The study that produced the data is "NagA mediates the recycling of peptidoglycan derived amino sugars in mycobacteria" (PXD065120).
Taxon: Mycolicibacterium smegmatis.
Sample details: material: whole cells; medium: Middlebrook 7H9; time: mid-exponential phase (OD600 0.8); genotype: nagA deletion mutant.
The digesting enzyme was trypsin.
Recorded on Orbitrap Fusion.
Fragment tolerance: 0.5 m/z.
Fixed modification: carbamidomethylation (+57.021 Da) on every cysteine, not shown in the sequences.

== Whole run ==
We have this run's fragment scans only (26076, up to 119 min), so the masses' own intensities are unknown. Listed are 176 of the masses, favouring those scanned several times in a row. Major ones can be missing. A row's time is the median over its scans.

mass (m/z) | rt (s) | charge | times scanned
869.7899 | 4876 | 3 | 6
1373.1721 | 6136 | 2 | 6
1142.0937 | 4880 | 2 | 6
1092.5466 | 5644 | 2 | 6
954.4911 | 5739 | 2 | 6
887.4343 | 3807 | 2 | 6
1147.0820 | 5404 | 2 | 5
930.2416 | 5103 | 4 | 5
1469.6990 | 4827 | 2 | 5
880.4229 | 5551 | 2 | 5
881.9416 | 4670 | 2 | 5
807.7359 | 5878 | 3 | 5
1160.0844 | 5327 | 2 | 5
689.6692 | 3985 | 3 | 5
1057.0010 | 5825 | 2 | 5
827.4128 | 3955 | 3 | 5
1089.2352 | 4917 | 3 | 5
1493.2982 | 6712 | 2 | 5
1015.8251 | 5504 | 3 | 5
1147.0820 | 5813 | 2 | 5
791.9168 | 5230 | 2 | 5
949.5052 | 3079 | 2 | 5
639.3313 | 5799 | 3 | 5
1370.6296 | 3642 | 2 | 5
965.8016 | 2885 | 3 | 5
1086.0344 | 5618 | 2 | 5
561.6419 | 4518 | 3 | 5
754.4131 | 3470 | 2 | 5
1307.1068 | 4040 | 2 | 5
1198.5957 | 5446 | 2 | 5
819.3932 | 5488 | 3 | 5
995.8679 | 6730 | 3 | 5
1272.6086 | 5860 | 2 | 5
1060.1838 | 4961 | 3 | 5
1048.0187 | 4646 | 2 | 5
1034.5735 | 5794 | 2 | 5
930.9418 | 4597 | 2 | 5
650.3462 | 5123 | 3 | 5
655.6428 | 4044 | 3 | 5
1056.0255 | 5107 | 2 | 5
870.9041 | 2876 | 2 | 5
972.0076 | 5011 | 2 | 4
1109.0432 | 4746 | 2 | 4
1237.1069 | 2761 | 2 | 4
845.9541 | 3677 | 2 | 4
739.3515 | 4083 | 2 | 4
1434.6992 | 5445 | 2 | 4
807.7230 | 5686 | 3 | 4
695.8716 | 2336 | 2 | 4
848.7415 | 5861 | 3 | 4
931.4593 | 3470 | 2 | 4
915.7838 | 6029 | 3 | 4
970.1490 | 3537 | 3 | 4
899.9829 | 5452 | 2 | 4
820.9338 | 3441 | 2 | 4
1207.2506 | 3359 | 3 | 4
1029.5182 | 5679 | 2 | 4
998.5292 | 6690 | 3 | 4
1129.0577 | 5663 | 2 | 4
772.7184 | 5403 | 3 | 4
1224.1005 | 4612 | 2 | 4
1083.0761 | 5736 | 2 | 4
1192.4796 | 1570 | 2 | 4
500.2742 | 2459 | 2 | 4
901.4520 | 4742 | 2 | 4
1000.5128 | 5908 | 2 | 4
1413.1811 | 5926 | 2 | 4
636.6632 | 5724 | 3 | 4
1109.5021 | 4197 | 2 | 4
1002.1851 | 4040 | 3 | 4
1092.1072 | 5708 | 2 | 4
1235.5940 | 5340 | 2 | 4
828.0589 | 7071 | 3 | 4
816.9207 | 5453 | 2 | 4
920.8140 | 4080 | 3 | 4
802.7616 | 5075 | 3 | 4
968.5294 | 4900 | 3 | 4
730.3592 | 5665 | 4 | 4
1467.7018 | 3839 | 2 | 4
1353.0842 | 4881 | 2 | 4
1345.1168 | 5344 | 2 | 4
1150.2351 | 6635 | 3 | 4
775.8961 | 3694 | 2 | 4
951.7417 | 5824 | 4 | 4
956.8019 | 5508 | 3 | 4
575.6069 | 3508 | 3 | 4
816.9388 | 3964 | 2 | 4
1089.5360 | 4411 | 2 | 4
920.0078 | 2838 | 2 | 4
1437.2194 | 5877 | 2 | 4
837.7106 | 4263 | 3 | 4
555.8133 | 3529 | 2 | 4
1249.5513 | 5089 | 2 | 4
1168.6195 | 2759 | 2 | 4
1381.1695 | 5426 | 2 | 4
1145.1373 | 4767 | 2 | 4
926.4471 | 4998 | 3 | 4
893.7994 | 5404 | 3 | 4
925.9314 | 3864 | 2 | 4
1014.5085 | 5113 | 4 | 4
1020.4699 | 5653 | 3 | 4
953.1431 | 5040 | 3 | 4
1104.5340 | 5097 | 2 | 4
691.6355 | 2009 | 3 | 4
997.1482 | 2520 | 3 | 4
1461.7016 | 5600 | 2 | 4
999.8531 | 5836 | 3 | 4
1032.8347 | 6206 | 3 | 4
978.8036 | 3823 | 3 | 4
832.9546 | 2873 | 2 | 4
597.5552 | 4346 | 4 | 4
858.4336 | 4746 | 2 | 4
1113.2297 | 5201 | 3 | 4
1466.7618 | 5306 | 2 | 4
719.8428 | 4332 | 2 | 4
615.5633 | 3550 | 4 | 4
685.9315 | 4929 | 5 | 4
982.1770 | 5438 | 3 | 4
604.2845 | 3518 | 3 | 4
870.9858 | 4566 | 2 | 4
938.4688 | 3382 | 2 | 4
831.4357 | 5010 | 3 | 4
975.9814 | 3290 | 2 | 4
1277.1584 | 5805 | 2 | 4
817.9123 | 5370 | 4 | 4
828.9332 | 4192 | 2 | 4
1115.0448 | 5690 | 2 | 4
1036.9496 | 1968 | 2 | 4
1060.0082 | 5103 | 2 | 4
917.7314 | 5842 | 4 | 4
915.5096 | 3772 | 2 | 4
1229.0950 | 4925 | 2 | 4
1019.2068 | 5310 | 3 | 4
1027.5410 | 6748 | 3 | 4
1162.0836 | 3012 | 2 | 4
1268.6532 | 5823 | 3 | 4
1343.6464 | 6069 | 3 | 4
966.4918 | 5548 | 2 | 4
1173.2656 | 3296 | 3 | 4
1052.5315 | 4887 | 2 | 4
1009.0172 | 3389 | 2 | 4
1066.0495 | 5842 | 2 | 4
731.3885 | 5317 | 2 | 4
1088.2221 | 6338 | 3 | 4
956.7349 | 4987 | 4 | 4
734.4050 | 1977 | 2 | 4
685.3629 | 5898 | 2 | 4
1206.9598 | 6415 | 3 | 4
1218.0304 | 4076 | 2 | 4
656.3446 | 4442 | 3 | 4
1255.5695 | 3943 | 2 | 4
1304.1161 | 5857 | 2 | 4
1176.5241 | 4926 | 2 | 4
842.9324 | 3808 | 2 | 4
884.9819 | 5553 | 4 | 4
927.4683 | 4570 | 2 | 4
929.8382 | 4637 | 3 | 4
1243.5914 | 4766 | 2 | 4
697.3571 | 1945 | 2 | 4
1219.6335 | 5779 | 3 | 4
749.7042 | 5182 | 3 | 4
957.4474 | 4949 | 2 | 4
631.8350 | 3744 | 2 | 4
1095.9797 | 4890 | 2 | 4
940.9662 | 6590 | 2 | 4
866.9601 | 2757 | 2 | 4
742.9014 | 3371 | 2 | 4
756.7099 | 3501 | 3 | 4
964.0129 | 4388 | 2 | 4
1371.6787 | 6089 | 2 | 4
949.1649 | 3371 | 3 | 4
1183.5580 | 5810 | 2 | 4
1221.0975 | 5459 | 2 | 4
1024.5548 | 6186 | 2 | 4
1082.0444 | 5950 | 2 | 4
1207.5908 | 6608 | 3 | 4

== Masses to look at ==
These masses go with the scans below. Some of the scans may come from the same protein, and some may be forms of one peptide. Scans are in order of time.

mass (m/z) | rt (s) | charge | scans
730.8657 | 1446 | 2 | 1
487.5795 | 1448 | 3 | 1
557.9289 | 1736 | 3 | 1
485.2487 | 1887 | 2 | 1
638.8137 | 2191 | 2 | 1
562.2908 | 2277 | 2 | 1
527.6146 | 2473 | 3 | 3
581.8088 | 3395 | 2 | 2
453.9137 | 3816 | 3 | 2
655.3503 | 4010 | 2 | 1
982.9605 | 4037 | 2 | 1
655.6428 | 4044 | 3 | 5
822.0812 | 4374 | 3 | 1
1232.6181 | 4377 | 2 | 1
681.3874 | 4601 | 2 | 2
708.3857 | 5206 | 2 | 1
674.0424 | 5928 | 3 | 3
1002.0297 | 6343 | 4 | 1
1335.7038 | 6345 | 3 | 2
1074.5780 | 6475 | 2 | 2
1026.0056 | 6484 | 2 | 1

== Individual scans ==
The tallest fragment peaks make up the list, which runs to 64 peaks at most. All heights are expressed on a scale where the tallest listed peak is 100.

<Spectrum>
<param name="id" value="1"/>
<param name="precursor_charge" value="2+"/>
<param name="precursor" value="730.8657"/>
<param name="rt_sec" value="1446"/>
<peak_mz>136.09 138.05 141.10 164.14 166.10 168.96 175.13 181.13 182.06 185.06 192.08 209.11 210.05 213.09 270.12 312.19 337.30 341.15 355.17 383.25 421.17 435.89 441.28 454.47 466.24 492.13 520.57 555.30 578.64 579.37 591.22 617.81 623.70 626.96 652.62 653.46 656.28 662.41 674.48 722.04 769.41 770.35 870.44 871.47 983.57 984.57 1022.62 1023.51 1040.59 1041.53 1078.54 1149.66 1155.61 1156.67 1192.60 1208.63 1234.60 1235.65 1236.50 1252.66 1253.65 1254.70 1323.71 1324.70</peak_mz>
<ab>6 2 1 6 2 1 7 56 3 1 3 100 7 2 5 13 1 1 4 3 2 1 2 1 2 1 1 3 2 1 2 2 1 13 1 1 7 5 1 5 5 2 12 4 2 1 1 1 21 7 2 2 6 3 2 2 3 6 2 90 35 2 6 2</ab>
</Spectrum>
Annotated peaks: 175.13 -> y1 +R | 312.19 -> y2 +H | 441.28 -> y3 +E | 555.30 -> y4 +N | 656.28 -> y5 +T | 769.41 -> y6 +I | 870.44 -> y7 +T | 983.57 -> y8 +L | 1040.59 -> y9 +G | 1155.61 -> y10 +D | 1252.66 -> y11 +P | 626.96 -> y11++ | 1323.71 -> y12 +A | 662.41 -> y12++ | 209.11 -> b2 +HA | 421.17 -> b4 +PD | 1234.60 -> y11-H2O | 1235.65 -> y11-NH3 | 617.81 -> y11-H2O++ | 192.08 -> b2-NH3 | 181.13 -> a2 | 722.04 -> prec-H2O++ | 770.35 -> y6 isotope | 871.47 -> y7 isotope | 984.57 -> y8 isotope | 1041.53 -> y9 isotope | 1156.67 -> y10 isotope | 1236.50 -> y11-NH3 isotope | 1253.65 -> y11 isotope | 1324.70 -> y12 isotope
Best hit: HAPDGLTITNEHR
Est. probability: 0.99

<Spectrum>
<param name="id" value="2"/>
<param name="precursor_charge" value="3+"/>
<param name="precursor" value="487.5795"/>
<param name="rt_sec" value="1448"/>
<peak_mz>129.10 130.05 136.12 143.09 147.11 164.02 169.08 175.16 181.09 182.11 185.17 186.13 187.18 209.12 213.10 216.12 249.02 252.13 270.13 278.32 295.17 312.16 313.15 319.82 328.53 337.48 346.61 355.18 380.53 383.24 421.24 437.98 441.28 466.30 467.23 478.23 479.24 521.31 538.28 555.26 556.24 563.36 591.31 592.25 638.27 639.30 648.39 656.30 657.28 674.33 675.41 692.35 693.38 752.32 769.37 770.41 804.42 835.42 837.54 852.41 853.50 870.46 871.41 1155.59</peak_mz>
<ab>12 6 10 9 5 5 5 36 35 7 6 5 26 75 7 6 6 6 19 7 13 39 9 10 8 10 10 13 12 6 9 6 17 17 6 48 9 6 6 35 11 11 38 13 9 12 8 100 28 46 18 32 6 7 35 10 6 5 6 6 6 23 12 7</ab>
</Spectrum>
The same neutral mass as scan 1, in a different charge state and at about the same time. Recurring here: that scan's y1, y2, y3, y4, y5, y6, y7 and y10.
Annotated peaks: 175.16 -> y1 +R | 312.16 -> y2 +H | 441.28 -> y3 +E | 555.26 -> y4 +N | 656.30 -> y5 +T | 769.37 -> y6 +I | 870.46 -> y7 +T | 1155.59 -> y10 +DGL | 209.12 -> b2 +HA | 421.24 -> b4 +PD | 478.23 -> b5 +G | 591.31 -> b6 +L | 692.35 -> b7 +T | 346.61 -> b7++ | 295.17 -> y2-NH3 | 538.28 -> y4-NH3 | 638.27 -> y5-H2O | 639.30 -> y5-NH3 | 852.41 -> y7-H2O | 853.50 -> y7-NH3 | 674.33 -> b7-H2O | 181.09 -> a2 | 479.24 -> b5 isotope | 556.24 -> y4 isotope | 592.25 -> b6 isotope | 657.28 -> y5 isotope | 675.41 -> b7-H2O isotope | 693.38 -> b7 isotope | 770.41 -> y6 isotope | 871.41 -> y7 isotope
Best hit: HAPDGLTITNEHR
Est. probability: 0.99

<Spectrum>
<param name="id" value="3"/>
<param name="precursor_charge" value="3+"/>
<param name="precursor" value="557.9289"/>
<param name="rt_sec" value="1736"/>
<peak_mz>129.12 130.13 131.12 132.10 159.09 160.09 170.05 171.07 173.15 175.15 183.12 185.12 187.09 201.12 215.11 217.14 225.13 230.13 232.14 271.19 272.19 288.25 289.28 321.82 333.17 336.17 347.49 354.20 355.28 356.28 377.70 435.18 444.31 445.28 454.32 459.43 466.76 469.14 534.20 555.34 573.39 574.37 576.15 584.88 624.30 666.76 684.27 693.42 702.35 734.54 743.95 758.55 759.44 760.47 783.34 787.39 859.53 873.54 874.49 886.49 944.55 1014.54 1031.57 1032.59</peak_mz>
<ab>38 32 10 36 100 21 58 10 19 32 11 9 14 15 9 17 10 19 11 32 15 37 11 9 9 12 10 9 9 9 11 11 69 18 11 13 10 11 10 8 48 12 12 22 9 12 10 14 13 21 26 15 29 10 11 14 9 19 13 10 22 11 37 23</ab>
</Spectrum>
Annotated peaks: 175.15 -> y1 +R | 288.25 -> y2 +L | 444.31 -> y4 +GV | 573.39 -> y5 +E | 702.35 -> y6 +E | 759.44 -> y7 +G | 873.54 -> y8 +N | 944.55 -> y9 +A | 1031.57 -> y10 +S | 584.88 -> y11++ +H | 555.34 -> y5-H2O | 1014.54 -> y10-NH3 | 271.19 -> y2-NH3 or b2-NH3 | 159.09 -> W immonium | 445.28 -> y4 isotope | 574.37 -> y5 isotope | 760.47 -> y7 isotope | 874.49 -> y8 isotope | 1032.59 -> y10 isotope
Best hit: WTSEHSANGEEGVLR
Est. probability: 0.99

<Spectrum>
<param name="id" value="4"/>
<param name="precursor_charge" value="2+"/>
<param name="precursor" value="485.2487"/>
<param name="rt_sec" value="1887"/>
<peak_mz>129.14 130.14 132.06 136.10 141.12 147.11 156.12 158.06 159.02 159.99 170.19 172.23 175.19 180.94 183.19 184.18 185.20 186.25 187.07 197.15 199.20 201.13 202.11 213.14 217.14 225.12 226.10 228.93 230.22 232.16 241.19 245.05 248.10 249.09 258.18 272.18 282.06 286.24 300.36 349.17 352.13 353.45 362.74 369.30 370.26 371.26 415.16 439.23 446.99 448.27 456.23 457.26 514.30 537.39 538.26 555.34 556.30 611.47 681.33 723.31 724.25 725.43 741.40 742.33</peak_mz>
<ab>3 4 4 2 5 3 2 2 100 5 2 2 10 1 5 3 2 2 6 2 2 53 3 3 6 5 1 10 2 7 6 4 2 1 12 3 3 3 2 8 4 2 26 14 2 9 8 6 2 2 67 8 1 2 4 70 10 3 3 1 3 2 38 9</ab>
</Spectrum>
Annotated peaks: 175.19 -> y1 +R | 232.16 -> y2 +G | 369.30 -> y3 +H | 456.23 -> y4 +S | 228.93 -> y4++ | 555.34 -> y5 +V | 741.40 -> y6 +W | 371.26 -> y6++ | 415.16 -> b3 +DLW | 514.30 -> b4 +V | 439.23 -> y4-NH3 | 537.39 -> y5-H2O | 538.26 -> y5-NH3 | 201.13 -> a2 | 159.02 -> W immonium | 370.26 -> y3 isotope | 457.26 -> y4 isotope | 556.30 -> y5 isotope | 742.33 -> y6 isotope
Best hit: DLWVSHGR
Est. probability: 0.99

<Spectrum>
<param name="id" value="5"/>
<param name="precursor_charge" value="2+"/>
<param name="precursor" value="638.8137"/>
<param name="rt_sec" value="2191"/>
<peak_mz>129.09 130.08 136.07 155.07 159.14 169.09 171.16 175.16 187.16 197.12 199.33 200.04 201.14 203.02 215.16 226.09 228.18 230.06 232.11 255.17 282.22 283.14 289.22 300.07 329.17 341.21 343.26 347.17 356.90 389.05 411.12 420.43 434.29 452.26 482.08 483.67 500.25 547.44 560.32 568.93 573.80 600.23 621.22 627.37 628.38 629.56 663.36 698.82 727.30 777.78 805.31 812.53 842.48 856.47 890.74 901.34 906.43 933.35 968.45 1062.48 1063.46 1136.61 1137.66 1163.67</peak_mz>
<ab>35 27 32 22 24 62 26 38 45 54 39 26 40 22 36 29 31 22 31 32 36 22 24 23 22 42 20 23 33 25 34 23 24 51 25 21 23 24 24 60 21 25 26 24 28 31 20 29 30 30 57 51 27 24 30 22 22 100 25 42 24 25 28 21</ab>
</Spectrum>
Annotated peaks: 175.16 -> y1 +R | 434.29 -> y3 +QM | 805.31 -> y6 +EEI | 933.35 -> y8 +GA | 1062.48 -> y9 +E | 1163.67 -> y10 +T | 215.16 -> b2 +IT | 289.22 -> y2-NH3 | 197.12 -> b2-H2O | 187.16 -> a2 | 629.56 -> prec-H2O++ | 1063.46 -> y9 isotope
Best hit: ITEGAEEIQMR
Est. probability: 0.99

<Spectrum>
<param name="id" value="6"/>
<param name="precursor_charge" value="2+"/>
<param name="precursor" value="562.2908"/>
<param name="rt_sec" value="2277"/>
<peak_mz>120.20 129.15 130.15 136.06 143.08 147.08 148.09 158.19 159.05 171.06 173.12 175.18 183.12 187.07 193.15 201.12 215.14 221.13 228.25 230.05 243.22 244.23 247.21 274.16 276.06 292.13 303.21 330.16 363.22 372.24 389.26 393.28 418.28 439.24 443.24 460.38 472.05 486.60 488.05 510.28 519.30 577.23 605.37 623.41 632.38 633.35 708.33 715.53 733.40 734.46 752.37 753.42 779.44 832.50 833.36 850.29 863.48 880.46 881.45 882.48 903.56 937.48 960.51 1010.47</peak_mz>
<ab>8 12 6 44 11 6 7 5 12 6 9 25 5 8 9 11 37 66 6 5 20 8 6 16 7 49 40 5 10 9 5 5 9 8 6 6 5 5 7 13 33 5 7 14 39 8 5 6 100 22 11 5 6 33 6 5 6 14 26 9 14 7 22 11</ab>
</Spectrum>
Annotated peaks: 175.18 -> y1 +R | 303.21 -> y3 +AG | 418.28 -> y4 +D | 519.30 -> y5 +T | 632.38 -> y6 +L | 733.40 -> y7 +T | 832.50 -> y8 +V | 903.56 -> y9 +A | 960.51 -> y10 +G | 221.13 -> b2 +YG | 292.13 -> b3 +A | 605.37 -> b6 +VTL | 158.19 -> y1-NH3 | 215.14 -> y2-NH3 | 715.53 -> y7-H2O | 274.16 -> b3-H2O | 193.15 -> a2 | 363.22 -> a4 | 633.35 -> y6 isotope | 734.46 -> y7 isotope | 833.36 -> y8 isotope
Best hit: YGAVTLTDAGR
Est. probability: 0.99

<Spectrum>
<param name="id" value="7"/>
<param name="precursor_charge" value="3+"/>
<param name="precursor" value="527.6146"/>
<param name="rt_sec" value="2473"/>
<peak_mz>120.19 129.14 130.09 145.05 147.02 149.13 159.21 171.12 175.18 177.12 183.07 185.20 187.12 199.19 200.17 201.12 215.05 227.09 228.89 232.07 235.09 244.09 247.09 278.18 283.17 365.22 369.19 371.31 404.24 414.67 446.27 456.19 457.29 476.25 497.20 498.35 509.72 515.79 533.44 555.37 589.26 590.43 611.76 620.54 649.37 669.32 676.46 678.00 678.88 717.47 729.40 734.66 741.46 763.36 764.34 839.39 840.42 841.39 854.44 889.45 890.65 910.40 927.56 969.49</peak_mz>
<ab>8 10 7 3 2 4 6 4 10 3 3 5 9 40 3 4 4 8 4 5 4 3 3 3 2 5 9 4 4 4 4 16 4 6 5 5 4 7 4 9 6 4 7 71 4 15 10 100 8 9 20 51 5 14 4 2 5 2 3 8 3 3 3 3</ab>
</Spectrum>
Against scan 4, this peptide measures about 611.34 Da heavier. The peaks in common include scan 4's y1, y2, y3, y5 and y6.
Annotated peaks: 175.18 -> y1 +R | 232.07 -> y2 +G | 369.19 -> y3 +H | 555.37 -> y5 +VS | 741.46 -> y6 +W | 854.44 -> y7 +L | 969.49 -> y8 +D | 620.54 -> y11++ +GGR | 678.00 -> y12++ +D | 734.66 -> y13++ +L | 227.09 -> b2 +LL | 840.42 -> b8 | 199.19 -> a2 | 456.19 -> y4 or b5 | 669.32 -> y12-NH3++ or y12-H2O++ | 159.21 -> W immonium | 841.39 -> b8 isotope
Best hit: LLDGGRDLWVSHGR
Est. probability: 0.99

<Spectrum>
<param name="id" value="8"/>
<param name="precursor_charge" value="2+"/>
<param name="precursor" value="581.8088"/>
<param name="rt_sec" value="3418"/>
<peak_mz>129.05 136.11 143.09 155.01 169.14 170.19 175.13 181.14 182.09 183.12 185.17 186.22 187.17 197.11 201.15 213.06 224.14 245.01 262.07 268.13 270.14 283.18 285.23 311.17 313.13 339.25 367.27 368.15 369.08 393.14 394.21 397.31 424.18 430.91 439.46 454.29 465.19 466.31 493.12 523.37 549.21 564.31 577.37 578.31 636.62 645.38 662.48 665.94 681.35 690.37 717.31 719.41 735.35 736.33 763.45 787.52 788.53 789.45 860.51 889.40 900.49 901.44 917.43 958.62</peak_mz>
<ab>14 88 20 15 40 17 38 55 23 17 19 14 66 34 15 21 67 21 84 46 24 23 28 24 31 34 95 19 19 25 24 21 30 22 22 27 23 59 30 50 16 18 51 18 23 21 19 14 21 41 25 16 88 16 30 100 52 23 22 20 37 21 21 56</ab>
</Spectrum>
Annotated peaks: 187.17 -> y2 +AP | 197.11 -> b2 +VP | 367.27 -> b4 +VA | 466.31 -> b5 +V | 523.37 -> b6 +G | 735.35 -> b8 +PD | 889.40 -> b10 +PG | 717.31 -> b8-H2O | 268.13 -> a3 | 339.25 -> a4 | 169.14 -> a2 or y2-H2O | 368.15 -> b4 isotope | 736.33 -> b8 isotope
Best hit: VPVAVGPDPGSAP
Est. probability: 0.98

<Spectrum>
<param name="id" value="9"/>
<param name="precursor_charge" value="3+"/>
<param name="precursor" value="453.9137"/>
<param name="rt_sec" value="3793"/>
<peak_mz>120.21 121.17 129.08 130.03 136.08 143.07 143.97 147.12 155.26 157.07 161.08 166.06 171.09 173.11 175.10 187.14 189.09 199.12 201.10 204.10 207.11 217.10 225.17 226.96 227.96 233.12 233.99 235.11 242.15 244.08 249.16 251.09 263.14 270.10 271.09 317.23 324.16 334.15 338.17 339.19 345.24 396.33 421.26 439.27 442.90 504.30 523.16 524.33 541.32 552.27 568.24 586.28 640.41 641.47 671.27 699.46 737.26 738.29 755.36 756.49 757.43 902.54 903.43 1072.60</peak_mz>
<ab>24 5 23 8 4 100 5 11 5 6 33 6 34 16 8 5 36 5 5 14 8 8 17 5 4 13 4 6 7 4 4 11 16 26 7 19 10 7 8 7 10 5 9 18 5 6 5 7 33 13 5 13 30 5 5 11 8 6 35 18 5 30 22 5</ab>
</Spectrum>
Annotated peaks: 147.12 -> y1 +K | 204.10 -> y2 +G | 317.23 -> y3 +L | 541.32 -> y5 +SH | 640.41 -> y6 +V | 755.36 -> y7 +D | 902.54 -> y8 +F | 1072.60 -> y10 +GL | 586.28 -> y11++ +V | 189.09 -> b2 +ST | 345.24 -> b4 +VG | 173.11 -> b4++ | 129.08 -> y1-H2O | 187.14 -> y2-NH3 | 524.33 -> y5-NH3 | 171.09 -> b2-H2O | 270.10 -> b3-H2O | 161.08 -> a2 | 120.21 -> F immonium | 641.47 -> y6 isotope | 756.49 -> y7 isotope | 903.43 -> y8 isotope
Best hit: STVGLFDVSHLGK
Est. probability: 0.99

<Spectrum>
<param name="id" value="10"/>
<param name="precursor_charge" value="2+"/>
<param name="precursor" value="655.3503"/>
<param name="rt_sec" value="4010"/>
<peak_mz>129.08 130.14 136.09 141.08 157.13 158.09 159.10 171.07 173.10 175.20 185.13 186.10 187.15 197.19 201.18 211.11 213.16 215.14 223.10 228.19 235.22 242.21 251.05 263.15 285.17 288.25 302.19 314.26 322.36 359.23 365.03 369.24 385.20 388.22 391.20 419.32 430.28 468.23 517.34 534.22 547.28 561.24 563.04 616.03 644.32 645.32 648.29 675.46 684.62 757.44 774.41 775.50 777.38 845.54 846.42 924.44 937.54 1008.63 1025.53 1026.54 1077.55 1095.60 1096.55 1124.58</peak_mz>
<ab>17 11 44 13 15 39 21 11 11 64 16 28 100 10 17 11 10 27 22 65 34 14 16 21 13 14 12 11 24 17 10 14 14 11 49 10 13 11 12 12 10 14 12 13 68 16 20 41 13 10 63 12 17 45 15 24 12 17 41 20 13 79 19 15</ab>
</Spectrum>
Annotated peaks: 175.20 -> y1 +R | 288.25 -> y2 +L | 359.23 -> y3 +A | 430.28 -> y4 +A | 561.24 -> y5 +M | 675.46 -> y6 +N | 774.41 -> y7 +V | 845.54 -> y8 +A | 1008.63 -> y9 +Y | 1095.60 -> y10 +S | 215.14 -> b2 +TL | 302.19 -> b3 +S | 157.13 -> y1-H2O | 757.44 -> y7-NH3 | 1077.55 -> y10-H2O | 197.19 -> b2-H2O | 187.15 -> a2 | 136.09 -> Y immonium | 775.50 -> y7 isotope | 846.42 -> y8 isotope | 1096.55 -> y10 isotope
Best hit: TLSYAVNMAALR
Est. probability: 0.99

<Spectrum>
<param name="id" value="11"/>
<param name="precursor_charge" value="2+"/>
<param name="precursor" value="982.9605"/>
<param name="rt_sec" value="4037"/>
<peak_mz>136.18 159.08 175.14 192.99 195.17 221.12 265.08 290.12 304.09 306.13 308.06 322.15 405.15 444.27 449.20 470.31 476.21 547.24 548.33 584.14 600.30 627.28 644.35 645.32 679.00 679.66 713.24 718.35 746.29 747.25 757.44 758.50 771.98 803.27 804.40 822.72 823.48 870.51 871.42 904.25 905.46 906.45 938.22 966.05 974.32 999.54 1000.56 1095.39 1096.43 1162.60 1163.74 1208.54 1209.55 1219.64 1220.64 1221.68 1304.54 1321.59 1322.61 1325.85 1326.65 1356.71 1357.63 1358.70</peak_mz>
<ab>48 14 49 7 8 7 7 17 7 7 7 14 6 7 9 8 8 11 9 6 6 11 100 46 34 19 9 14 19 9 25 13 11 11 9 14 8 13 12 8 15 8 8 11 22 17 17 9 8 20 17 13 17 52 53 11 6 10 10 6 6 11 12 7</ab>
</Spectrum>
Annotated peaks: 175.14 -> y1 +R | 290.12 -> y2 +D | 476.21 -> y3 +W | 547.24 -> y4 +A | 644.35 -> y5 +P | 757.44 -> y6 +L | 870.51 -> y7 +L | 999.54 -> y8 +E | 1162.60 -> y9 +Y | 1219.64 -> y10 +G | 1356.71 -> y11 +H | 679.00 -> y11++ | 771.98 -> y13++ +GE | 322.15 -> b3 +TGY | 746.29 -> b7 | 803.27 -> b8 +G | 1095.39 -> b10 +YE | 1208.54 -> b11 +L | 1321.59 -> b12 +L | 627.28 -> y5-NH3 | 304.09 -> b3-H2O | 405.15 -> b4-H2O | 718.35 -> a7 | 136.18 -> Y immonium | 645.32 -> y5 isotope | 747.25 -> b7 isotope | 758.50 -> y6 isotope | 1096.43 -> b10 isotope | 1163.74 -> y9 isotope | 1357.63 -> y11 isotope
Best hit: TGYTGEHGYELLPAWDR
Est. probability: 0.99

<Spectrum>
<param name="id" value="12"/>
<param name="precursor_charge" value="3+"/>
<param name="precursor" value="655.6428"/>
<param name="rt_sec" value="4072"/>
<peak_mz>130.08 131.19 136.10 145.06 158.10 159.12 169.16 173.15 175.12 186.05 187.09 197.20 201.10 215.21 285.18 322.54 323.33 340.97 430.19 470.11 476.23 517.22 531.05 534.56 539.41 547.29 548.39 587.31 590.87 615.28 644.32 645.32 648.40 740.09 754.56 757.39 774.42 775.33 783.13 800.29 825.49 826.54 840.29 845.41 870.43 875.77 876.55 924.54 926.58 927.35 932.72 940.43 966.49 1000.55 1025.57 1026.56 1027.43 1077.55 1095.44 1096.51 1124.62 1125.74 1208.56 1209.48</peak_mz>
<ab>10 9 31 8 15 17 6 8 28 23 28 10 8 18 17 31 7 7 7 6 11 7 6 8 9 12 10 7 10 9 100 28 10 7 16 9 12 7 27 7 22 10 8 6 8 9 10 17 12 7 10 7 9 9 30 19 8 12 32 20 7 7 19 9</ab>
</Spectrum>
The same neutral mass as scan 11, at another charge. Shared peaks include that scan's b10, b11, y1, y3, y4, y5, y6 and y7.
Annotated peaks: 175.12 -> y1 +R | 476.23 -> y3 +WD | 547.29 -> y4 +A | 644.32 -> y5 +P | 322.54 -> y5++ | 757.39 -> y6 +L | 870.43 -> y7 +L | 932.72 -> y16++ | 966.49 -> b9 | 1095.44 -> b10 +E | 1208.56 -> b11 +L | 158.10 -> y1-NH3 | 539.41 -> b10-H2O++ | 136.10 -> Y immonium | 645.32 -> y5 isotope | 1096.51 -> b10 isotope | 1209.48 -> b11 isotope
Best hit: TGYTGEHGYELLPAWDR
Est. probability: 0.99

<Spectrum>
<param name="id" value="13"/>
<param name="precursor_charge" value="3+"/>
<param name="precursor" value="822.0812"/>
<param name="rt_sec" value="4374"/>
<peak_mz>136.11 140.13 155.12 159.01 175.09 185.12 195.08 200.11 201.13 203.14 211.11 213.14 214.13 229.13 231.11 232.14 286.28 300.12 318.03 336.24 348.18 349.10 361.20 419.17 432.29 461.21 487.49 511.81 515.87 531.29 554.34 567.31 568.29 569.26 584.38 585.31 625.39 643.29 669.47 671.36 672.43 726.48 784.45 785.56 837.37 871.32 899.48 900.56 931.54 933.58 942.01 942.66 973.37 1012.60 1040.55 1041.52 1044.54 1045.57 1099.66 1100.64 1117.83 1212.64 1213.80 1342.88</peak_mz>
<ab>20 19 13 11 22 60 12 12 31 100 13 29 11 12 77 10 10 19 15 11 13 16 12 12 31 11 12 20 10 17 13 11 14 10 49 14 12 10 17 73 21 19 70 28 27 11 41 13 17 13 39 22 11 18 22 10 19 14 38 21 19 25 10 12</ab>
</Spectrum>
Annotated peaks: 175.09 -> y1 +R | 584.38 -> y5 | 671.36 -> y6 +S | 336.24 -> y6++ | 784.45 -> y7 +I | 899.48 -> y8 +D | 1012.60 -> y9 +L | 1099.66 -> y10 +S | 1212.64 -> y11 +L | 837.37 -> y15++ | 942.01 -> y17++ +PL | 1117.83 -> y20++ +MGY | 231.11 -> b2 +TE | 419.17 -> b4 +MG | 229.13 -> y2-NH3 | 567.31 -> y5-NH3 | 213.14 -> b2-H2O | 203.14 -> a2 | 136.11 -> Y immonium | 585.31 -> y5 isotope | 672.43 -> y6 isotope | 785.56 -> y7 isotope | 900.56 -> y8 isotope | 1100.64 -> y10 isotope | 1213.80 -> y11 isotope
Best hit: TEMGYPLHGHELSLDISPLQAR
Est. probability: 0.99

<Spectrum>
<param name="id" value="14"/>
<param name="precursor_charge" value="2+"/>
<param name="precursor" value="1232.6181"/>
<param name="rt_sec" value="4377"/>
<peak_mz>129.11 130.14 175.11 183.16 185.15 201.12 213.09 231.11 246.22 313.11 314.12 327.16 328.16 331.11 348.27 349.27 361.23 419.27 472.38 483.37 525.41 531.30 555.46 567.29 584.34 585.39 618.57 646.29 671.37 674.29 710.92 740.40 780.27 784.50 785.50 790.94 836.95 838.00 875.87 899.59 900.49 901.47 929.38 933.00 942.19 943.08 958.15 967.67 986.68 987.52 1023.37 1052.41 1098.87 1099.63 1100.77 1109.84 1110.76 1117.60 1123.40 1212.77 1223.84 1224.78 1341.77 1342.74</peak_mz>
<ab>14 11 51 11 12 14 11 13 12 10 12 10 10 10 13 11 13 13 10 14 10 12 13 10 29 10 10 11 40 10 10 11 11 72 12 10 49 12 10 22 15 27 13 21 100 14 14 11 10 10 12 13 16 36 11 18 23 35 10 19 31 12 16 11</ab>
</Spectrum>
Same neutral mass as scan 13, in a different charge state and at about the same time. Shared peaks include scan 13's y6, y7, y8, y10, y11, y15++, y17++ and y20++.
Annotated peaks: 175.11 -> y1 +R | 246.22 -> y2 +A | 584.34 -> y5 +PLQ | 671.37 -> y6 +S | 784.50 -> y7 +I | 899.59 -> y8 +D | 1099.63 -> y10 +SL | 1212.77 -> y11 +L | 1341.77 -> y12 +E | 836.95 -> y15++ +HGH | 942.19 -> y17++ +PL | 1117.60 -> y20++ +MGY | 231.11 -> b2 +TE | 419.27 -> b4 +MG | 929.38 -> b8 | 1123.40 -> b10 +GH | 213.09 -> b2-H2O | 901.47 -> a8 | 1223.84 -> prec-H2O++ | 585.39 -> y5 isotope | 785.50 -> y7 isotope | 900.49 -> y8 isotope | 1100.77 -> y10 isotope | 1342.74 -> y12 isotope
Best hit: TEMGYPLHGHELSLDISPLQAR
Est. probability: 0.99

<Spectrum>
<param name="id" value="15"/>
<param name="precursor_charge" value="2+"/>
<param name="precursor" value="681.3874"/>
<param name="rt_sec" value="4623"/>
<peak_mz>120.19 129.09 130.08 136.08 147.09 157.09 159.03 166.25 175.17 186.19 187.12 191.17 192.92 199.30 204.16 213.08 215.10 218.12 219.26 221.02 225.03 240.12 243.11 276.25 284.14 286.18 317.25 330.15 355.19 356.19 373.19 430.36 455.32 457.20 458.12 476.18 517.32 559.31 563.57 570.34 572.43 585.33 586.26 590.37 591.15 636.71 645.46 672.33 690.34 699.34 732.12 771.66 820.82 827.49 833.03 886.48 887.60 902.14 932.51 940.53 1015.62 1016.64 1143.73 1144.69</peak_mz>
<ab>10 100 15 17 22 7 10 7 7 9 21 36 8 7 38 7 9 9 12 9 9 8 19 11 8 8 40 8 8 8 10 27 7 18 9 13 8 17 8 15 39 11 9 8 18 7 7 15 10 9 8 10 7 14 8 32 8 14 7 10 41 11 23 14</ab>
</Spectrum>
Annotated peaks: 147.09 -> y1 +K | 204.16 -> y2 +G | 317.25 -> y3 +L | 430.36 -> y4 +I | 559.31 -> y5 +E | 771.66 -> y7 +VL | 886.48 -> y8 +D | 1015.62 -> y9 +E | 1143.73 -> y10 +K | 572.43 -> y10++ | 219.26 -> b2 +AF | 476.18 -> b4 +KE | 591.15 -> b5 +D | 690.34 -> b6 +V | 932.51 -> b8 +LE | 129.09 -> y1-H2O | 186.19 -> y2-H2O | 187.12 -> y2-NH3 | 330.15 -> b3-NH3 | 191.17 -> a2 | 120.19 -> F immonium | 887.60 -> y8 isotope | 1016.64 -> y9 isotope | 1144.69 -> y10 isotope
Best hit: AFKEDVLEILGK
Est. probability: 0.99

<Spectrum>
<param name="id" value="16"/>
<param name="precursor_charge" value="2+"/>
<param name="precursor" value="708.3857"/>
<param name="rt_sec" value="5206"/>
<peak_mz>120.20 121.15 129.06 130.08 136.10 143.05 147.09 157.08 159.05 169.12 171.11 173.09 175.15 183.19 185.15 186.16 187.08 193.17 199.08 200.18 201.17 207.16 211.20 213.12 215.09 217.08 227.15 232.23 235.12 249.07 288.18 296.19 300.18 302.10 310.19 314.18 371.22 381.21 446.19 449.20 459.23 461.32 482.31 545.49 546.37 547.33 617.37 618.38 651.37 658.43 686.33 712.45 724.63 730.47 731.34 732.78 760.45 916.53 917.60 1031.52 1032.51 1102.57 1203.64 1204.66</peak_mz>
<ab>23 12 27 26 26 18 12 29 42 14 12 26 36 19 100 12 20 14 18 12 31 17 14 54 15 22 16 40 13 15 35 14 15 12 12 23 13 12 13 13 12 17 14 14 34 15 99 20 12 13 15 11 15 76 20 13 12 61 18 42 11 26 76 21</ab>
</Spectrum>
Annotated peaks: 175.15 -> y1 +R | 232.23 -> y2 +G | 459.23 -> y4 +NL | 546.37 -> y5 +S | 617.37 -> y6 +A | 730.47 -> y7 +L | 916.53 -> y8 +W | 1031.52 -> y9 +D | 1102.57 -> y10 +A | 1203.64 -> y11 +T | 213.12 -> b2 +LV | 314.18 -> b3 +T | 686.33 -> b6 +ADW | 157.08 -> y1-H2O | 215.09 -> y2-NH3 | 712.45 -> y7-H2O | 296.19 -> b3-H2O | 482.31 -> b5-H2O | 185.15 -> a2 | 159.05 -> W immonium | 547.33 -> y5 isotope | 618.38 -> y6 isotope | 731.34 -> y7 isotope | 917.60 -> y8 isotope | 1032.51 -> y9 isotope | 1204.66 -> y11 isotope
Best hit: LVTADWLASNLGR
Est. probability: 0.99

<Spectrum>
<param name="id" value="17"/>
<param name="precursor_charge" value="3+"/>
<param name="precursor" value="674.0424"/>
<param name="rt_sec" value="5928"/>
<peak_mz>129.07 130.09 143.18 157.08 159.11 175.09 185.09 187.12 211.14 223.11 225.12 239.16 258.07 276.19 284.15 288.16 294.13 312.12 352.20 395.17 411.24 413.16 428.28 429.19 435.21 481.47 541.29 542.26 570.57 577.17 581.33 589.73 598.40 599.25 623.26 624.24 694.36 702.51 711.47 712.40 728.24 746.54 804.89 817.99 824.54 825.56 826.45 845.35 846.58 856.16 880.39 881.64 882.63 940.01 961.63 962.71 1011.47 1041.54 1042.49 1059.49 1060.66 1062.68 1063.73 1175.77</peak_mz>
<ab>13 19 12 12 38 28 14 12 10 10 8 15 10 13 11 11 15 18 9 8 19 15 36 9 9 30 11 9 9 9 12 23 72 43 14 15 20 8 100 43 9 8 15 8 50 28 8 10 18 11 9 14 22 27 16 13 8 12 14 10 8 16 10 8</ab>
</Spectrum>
Annotated peaks: 428.28 -> y4 | 541.29 -> y5 +L | 598.40 -> y6 +G | 711.47 -> y7 +L | 824.54 -> y8 +L | 961.63 -> y9 +H | 481.47 -> y9++ | 1062.68 -> y10 +T | 1175.77 -> y11 +L | 312.12 -> b3 +SSH | 413.16 -> b4 +T | 746.54 -> b6 +WF | 1059.49 -> b9 +VLT | 411.24 -> y4-NH3 | 294.13 -> b3-H2O | 395.17 -> b4-H2O | 728.24 -> b6-H2O | 1041.54 -> b9-H2O | 284.15 -> a3 | 175.09 -> y1 or b2 | 581.33 -> y6-NH3 or b5-H2O | 845.35 -> b7 or b15++ | 159.11 -> W immonium | 429.19 -> y4 isotope | 712.40 -> y7 isotope | 825.56 -> y8 isotope | 1060.66 -> b9 isotope | 1063.73 -> y10 isotope
Best hit: SSHTWFVLTHLLGLPGVR
Est. probability: 0.99

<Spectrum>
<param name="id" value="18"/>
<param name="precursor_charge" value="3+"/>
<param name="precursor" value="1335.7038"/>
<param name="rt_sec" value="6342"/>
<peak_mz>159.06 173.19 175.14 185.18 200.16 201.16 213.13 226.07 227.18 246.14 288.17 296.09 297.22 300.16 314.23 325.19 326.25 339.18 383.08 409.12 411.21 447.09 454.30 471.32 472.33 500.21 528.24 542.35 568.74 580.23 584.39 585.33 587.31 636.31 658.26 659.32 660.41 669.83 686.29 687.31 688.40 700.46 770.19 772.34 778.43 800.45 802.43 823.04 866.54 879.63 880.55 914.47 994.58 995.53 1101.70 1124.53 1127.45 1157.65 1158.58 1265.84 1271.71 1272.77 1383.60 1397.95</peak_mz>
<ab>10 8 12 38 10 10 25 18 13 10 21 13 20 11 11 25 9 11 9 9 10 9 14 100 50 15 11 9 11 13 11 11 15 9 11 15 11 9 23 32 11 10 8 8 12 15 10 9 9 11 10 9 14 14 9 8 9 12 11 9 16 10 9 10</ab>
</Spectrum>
Relative to scan 16, this peptide measures about 2589.33 Da heavier. Shared peaks include that scan's b2, b3 and b6.
Annotated peaks: 246.14 -> y2 +VK | 471.32 -> y5 +PGA | 584.39 -> y6 +I | 778.43 -> y8 +GH | 879.63 -> y9 +T | 994.58 -> y10 +D | 1157.65 -> y11 +Y | 1383.60 -> y13 +LL | 213.13 -> b2 +LV | 314.23 -> b3 +T | 500.21 -> b5 +AD | 686.29 -> b6 +W | 300.16 -> y3-NH3 | 296.09 -> b3-H2O | 185.18 -> a2 | 159.06 -> W immonium | 1158.58 -> y11 isotope
Best hit: LVTADWLASNLGRPGLAIVESDEDVLLYDTGHIPGAVK
Est. probability: 0.90

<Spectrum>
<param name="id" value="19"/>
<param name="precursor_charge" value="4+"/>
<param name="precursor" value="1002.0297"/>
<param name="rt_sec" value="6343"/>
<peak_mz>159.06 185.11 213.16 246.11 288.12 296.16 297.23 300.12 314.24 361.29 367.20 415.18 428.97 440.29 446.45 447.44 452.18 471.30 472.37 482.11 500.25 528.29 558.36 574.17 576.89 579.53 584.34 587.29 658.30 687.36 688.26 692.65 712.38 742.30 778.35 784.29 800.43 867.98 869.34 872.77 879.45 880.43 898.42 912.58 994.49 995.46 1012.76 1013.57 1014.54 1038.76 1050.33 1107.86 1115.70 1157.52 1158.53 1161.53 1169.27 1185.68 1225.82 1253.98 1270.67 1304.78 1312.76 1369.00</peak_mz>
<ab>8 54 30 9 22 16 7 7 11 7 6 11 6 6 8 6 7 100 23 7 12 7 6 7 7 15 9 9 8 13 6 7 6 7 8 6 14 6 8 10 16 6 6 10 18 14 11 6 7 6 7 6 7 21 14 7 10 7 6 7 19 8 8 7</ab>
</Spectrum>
The same neutral mass as scan 18, in a different charge state and at about the same time. Shared peaks include that scan's b5, y2, y5, y6, y8, y9, y10 and y11.
Annotated peaks: 246.11 -> y2 +VK | 471.30 -> y5 +PGA | 584.34 -> y6 +I | 361.29 -> y7++ +H | 778.35 -> y8 +G | 879.45 -> y9 +T | 440.29 -> y9++ | 994.49 -> y10 +D | 1157.52 -> y11 +Y | 579.53 -> y11++ | 1270.67 -> y12 +L | 1304.78 -> y25++ | 1169.27 -> y33+++ | 213.16 -> b2 +LV | 314.24 -> b3 +T | 500.25 -> b5 +AD | 300.12 -> y3-NH3 | 296.16 -> b3-H2O | 367.20 -> b4-H2O | 185.11 -> a2 | 658.30 -> a6 | 159.06 -> W immonium | 472.37 -> y5 isotope | 880.43 -> y9 isotope | 1158.53 -> y11 isotope
Best hit: LVTADWLASNLGRPGLAIVESDEDVLLYDTGHIPGAVK
Est. probability: 0.90

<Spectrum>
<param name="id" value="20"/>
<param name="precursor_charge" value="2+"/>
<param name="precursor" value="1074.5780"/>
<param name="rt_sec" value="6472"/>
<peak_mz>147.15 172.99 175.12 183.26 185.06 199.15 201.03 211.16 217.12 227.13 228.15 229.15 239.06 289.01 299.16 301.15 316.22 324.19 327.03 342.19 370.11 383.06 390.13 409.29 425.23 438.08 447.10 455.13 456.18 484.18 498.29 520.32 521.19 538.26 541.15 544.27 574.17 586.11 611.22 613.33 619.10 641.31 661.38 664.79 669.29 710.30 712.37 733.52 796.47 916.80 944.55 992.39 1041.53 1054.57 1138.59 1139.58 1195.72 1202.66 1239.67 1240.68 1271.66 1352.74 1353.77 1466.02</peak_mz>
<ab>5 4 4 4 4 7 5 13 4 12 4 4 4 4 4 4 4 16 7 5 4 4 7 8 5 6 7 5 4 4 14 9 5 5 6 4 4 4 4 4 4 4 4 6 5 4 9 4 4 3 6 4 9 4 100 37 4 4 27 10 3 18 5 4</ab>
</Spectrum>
Annotated peaks: 175.12 -> y1 +R | 498.29 -> y4 +PIL | 661.38 -> y5 +Y | 944.55 -> y7 +PW | 1041.53 -> y8 +P | 1138.59 -> y9 +P | 1239.67 -> y10 +T | 1352.74 -> y11 +L | 733.52 -> y12++ +L | 172.99 -> b2 +GD | 796.47 -> b8 | 327.03 -> b4-H2O | 455.13 -> b5-H2O | 992.39 -> b10-H2O | 1139.58 -> y9 isotope | 1240.68 -> y10 isotope | 1353.77 -> y11 isotope
Best hit: GDDGQPLLLTPPPWYPILR
Est. probability: 0.99

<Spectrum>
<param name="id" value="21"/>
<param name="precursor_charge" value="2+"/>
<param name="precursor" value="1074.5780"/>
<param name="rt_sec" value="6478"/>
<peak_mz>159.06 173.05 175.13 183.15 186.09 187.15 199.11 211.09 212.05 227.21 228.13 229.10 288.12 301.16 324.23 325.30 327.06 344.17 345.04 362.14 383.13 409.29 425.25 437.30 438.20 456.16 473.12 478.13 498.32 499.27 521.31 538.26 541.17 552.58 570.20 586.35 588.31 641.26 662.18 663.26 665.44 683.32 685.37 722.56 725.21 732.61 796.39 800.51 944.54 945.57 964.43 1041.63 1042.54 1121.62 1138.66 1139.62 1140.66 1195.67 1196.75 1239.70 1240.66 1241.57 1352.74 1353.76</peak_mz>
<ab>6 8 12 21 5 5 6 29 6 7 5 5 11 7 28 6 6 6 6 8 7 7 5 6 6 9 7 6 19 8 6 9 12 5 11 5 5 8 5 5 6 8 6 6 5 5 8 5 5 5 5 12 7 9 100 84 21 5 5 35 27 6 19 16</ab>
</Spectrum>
Same precursor as scan 20 and at about the same time. The peaks in common include scan 20's b8, y1, y4, y7, y8, y9, y10 and y11.
Annotated peaks: 175.13 -> y1 +R | 498.32 -> y4 +PIL | 944.54 -> y7 +PWY | 1041.63 -> y8 +P | 1138.66 -> y9 +P | 1239.70 -> y10 +T | 1352.74 -> y11 +L | 173.05 -> b2 +GD | 473.12 -> b5 +DGQ | 570.20 -> b6 +P | 683.32 -> b7 +L | 796.39 -> b8 +L | 1121.62 -> y9-NH3 | 327.06 -> b4-H2O | 456.16 -> b5-NH3 | 665.44 -> b7-H2O | 288.12 -> b3 or y2 | 159.06 -> W immonium | 499.27 -> y4 isotope | 1042.54 -> y8 isotope | 1139.62 -> y9 isotope | 1240.66 -> y10 isotope | 1353.76 -> y11 isotope
Best hit: GDDGQPLLLTPPPWYPILR
Est. probability: 0.99

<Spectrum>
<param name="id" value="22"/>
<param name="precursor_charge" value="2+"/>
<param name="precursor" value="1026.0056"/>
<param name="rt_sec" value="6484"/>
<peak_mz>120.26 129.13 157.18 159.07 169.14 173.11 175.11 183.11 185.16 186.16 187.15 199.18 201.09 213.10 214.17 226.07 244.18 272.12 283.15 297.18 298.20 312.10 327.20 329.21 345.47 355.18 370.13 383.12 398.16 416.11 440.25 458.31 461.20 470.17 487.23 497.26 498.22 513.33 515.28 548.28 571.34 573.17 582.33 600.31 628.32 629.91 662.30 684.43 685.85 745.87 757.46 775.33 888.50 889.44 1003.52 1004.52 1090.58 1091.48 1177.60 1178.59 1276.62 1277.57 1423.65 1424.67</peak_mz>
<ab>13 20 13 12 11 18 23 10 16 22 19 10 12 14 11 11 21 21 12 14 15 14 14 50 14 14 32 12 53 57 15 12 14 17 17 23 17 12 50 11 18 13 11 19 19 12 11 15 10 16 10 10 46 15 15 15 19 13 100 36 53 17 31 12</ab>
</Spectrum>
Annotated peaks: 175.11 -> y1 +R | 272.12 -> y2 +P | 329.21 -> y3 +G | 458.31 -> y4 +E | 571.34 -> y5 +L | 684.43 -> y6 +L | 888.50 -> y8 +GF | 1003.52 -> y9 +D | 1090.58 -> y10 +S | 1177.60 -> y11 +S | 1276.62 -> y12 +V | 1423.65 -> y13 +F | 173.11 -> b2 +N[Deamidated]G | 244.18 -> b3 +A | 416.11 -> b5 +GD | 515.28 -> b6 +V | 628.32 -> b7 +I | 775.33 -> b8 +F | 157.18 -> y1-H2O | 440.25 -> y4-H2O | 226.07 -> b3-H2O | 283.15 -> b4-H2O | 398.16 -> b5-H2O | 497.26 -> b6-H2O | 757.46 -> b8-H2O | 487.23 -> a6 | 600.31 -> a7 | 889.44 -> y8 isotope | 1091.48 -> y10 isotope | 1178.59 -> y11 isotope | 1277.57 -> y12 isotope | 1424.67 -> y13 isotope
Best hit: N[Deamidated]GAGDVIFVSSDGFLLEGPR
Est. probability: 0.98

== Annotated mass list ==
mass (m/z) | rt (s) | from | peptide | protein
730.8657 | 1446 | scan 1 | HAPDGLTITNEHR | gcvT
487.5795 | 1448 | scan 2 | HAPDGLTITNEHR | gcvT
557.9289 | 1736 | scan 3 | WTSEHSANGEEGVLR | dat
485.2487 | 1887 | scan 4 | DLWVSHGR | Sulfurtransferase (A0QTE3)
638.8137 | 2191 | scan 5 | ITEGAEEIQMR | Acyl-CoA dehydrogenase (I7G5M9)
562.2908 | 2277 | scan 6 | YGAVTLTDAGR | sirR
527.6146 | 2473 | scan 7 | LLDGGRDLWVSHGR | Sulfurtransferase (A0QTE3)
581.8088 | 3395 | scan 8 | VPVAVGPDPGSAP | Sulfurtransferase (A0QTE3)
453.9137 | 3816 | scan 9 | STVGLFDVSHLGK | gcvT
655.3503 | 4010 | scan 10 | TLSYAVNMAALR | dat
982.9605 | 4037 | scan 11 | TGYTGEHGYELLPAWDR | gcvT
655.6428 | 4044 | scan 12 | TGYTGEHGYELLPAWDR | gcvT
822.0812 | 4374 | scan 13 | TEMGYPLHGHELSLDISPLQAR | gcvT
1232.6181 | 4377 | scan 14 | TEMGYPLHGHELSLDISPLQAR | gcvT
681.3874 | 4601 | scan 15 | AFKEDVLEILGK | Sulfurtransferase (A0QTE3)
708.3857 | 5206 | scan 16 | LVTADWLASNLGR | Sulfurtransferase (A0QTE3)
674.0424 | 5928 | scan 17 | SSHTWFVLTHLLGLPGVR | Sulfurtransferase (A0QTE3)
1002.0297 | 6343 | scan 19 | LVTADWLASNLGRPGLAIVESDEDVLLYDTGHIPGAVK | Sulfurtransferase (A0QTE3)
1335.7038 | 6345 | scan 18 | LVTADWLASNLGRPGLAIVESDEDVLLYDTGHIPGAVK | Sulfurtransferase (A0QTE3)
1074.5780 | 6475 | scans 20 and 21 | GDDGQPLLLTPPPWYPILR | dat
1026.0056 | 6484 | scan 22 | N[Deamidated]GAGDVIFVSSDGFLLEGPR | dat

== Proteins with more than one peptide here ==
- Scans 1, 2, 9, 11, 12, 13 and 14: 4 peptides of Aminomethyltransferase (gcvT, I7GD70). These scans cover residues 45-57, 130-142, 187-203 and 233-254 of its 365 residues.
- Scans 3, 10, 20, 21 and 22: 4 peptides of Aminotransferase class IV (dat, I7GEU9). These scans cover residues 79-93, 152-163, 168-187 and 196-214 of its 289 residues.
- Scans 4, 7, 8, 15, 16, 17, 18 and 19: 7 peptides of Sulfurtransferase (MSMEG_1809, A0QTE3). These scans cover residues 20-57, 121-134, 160-171, 251-268 and 283-295 of its 295 residues.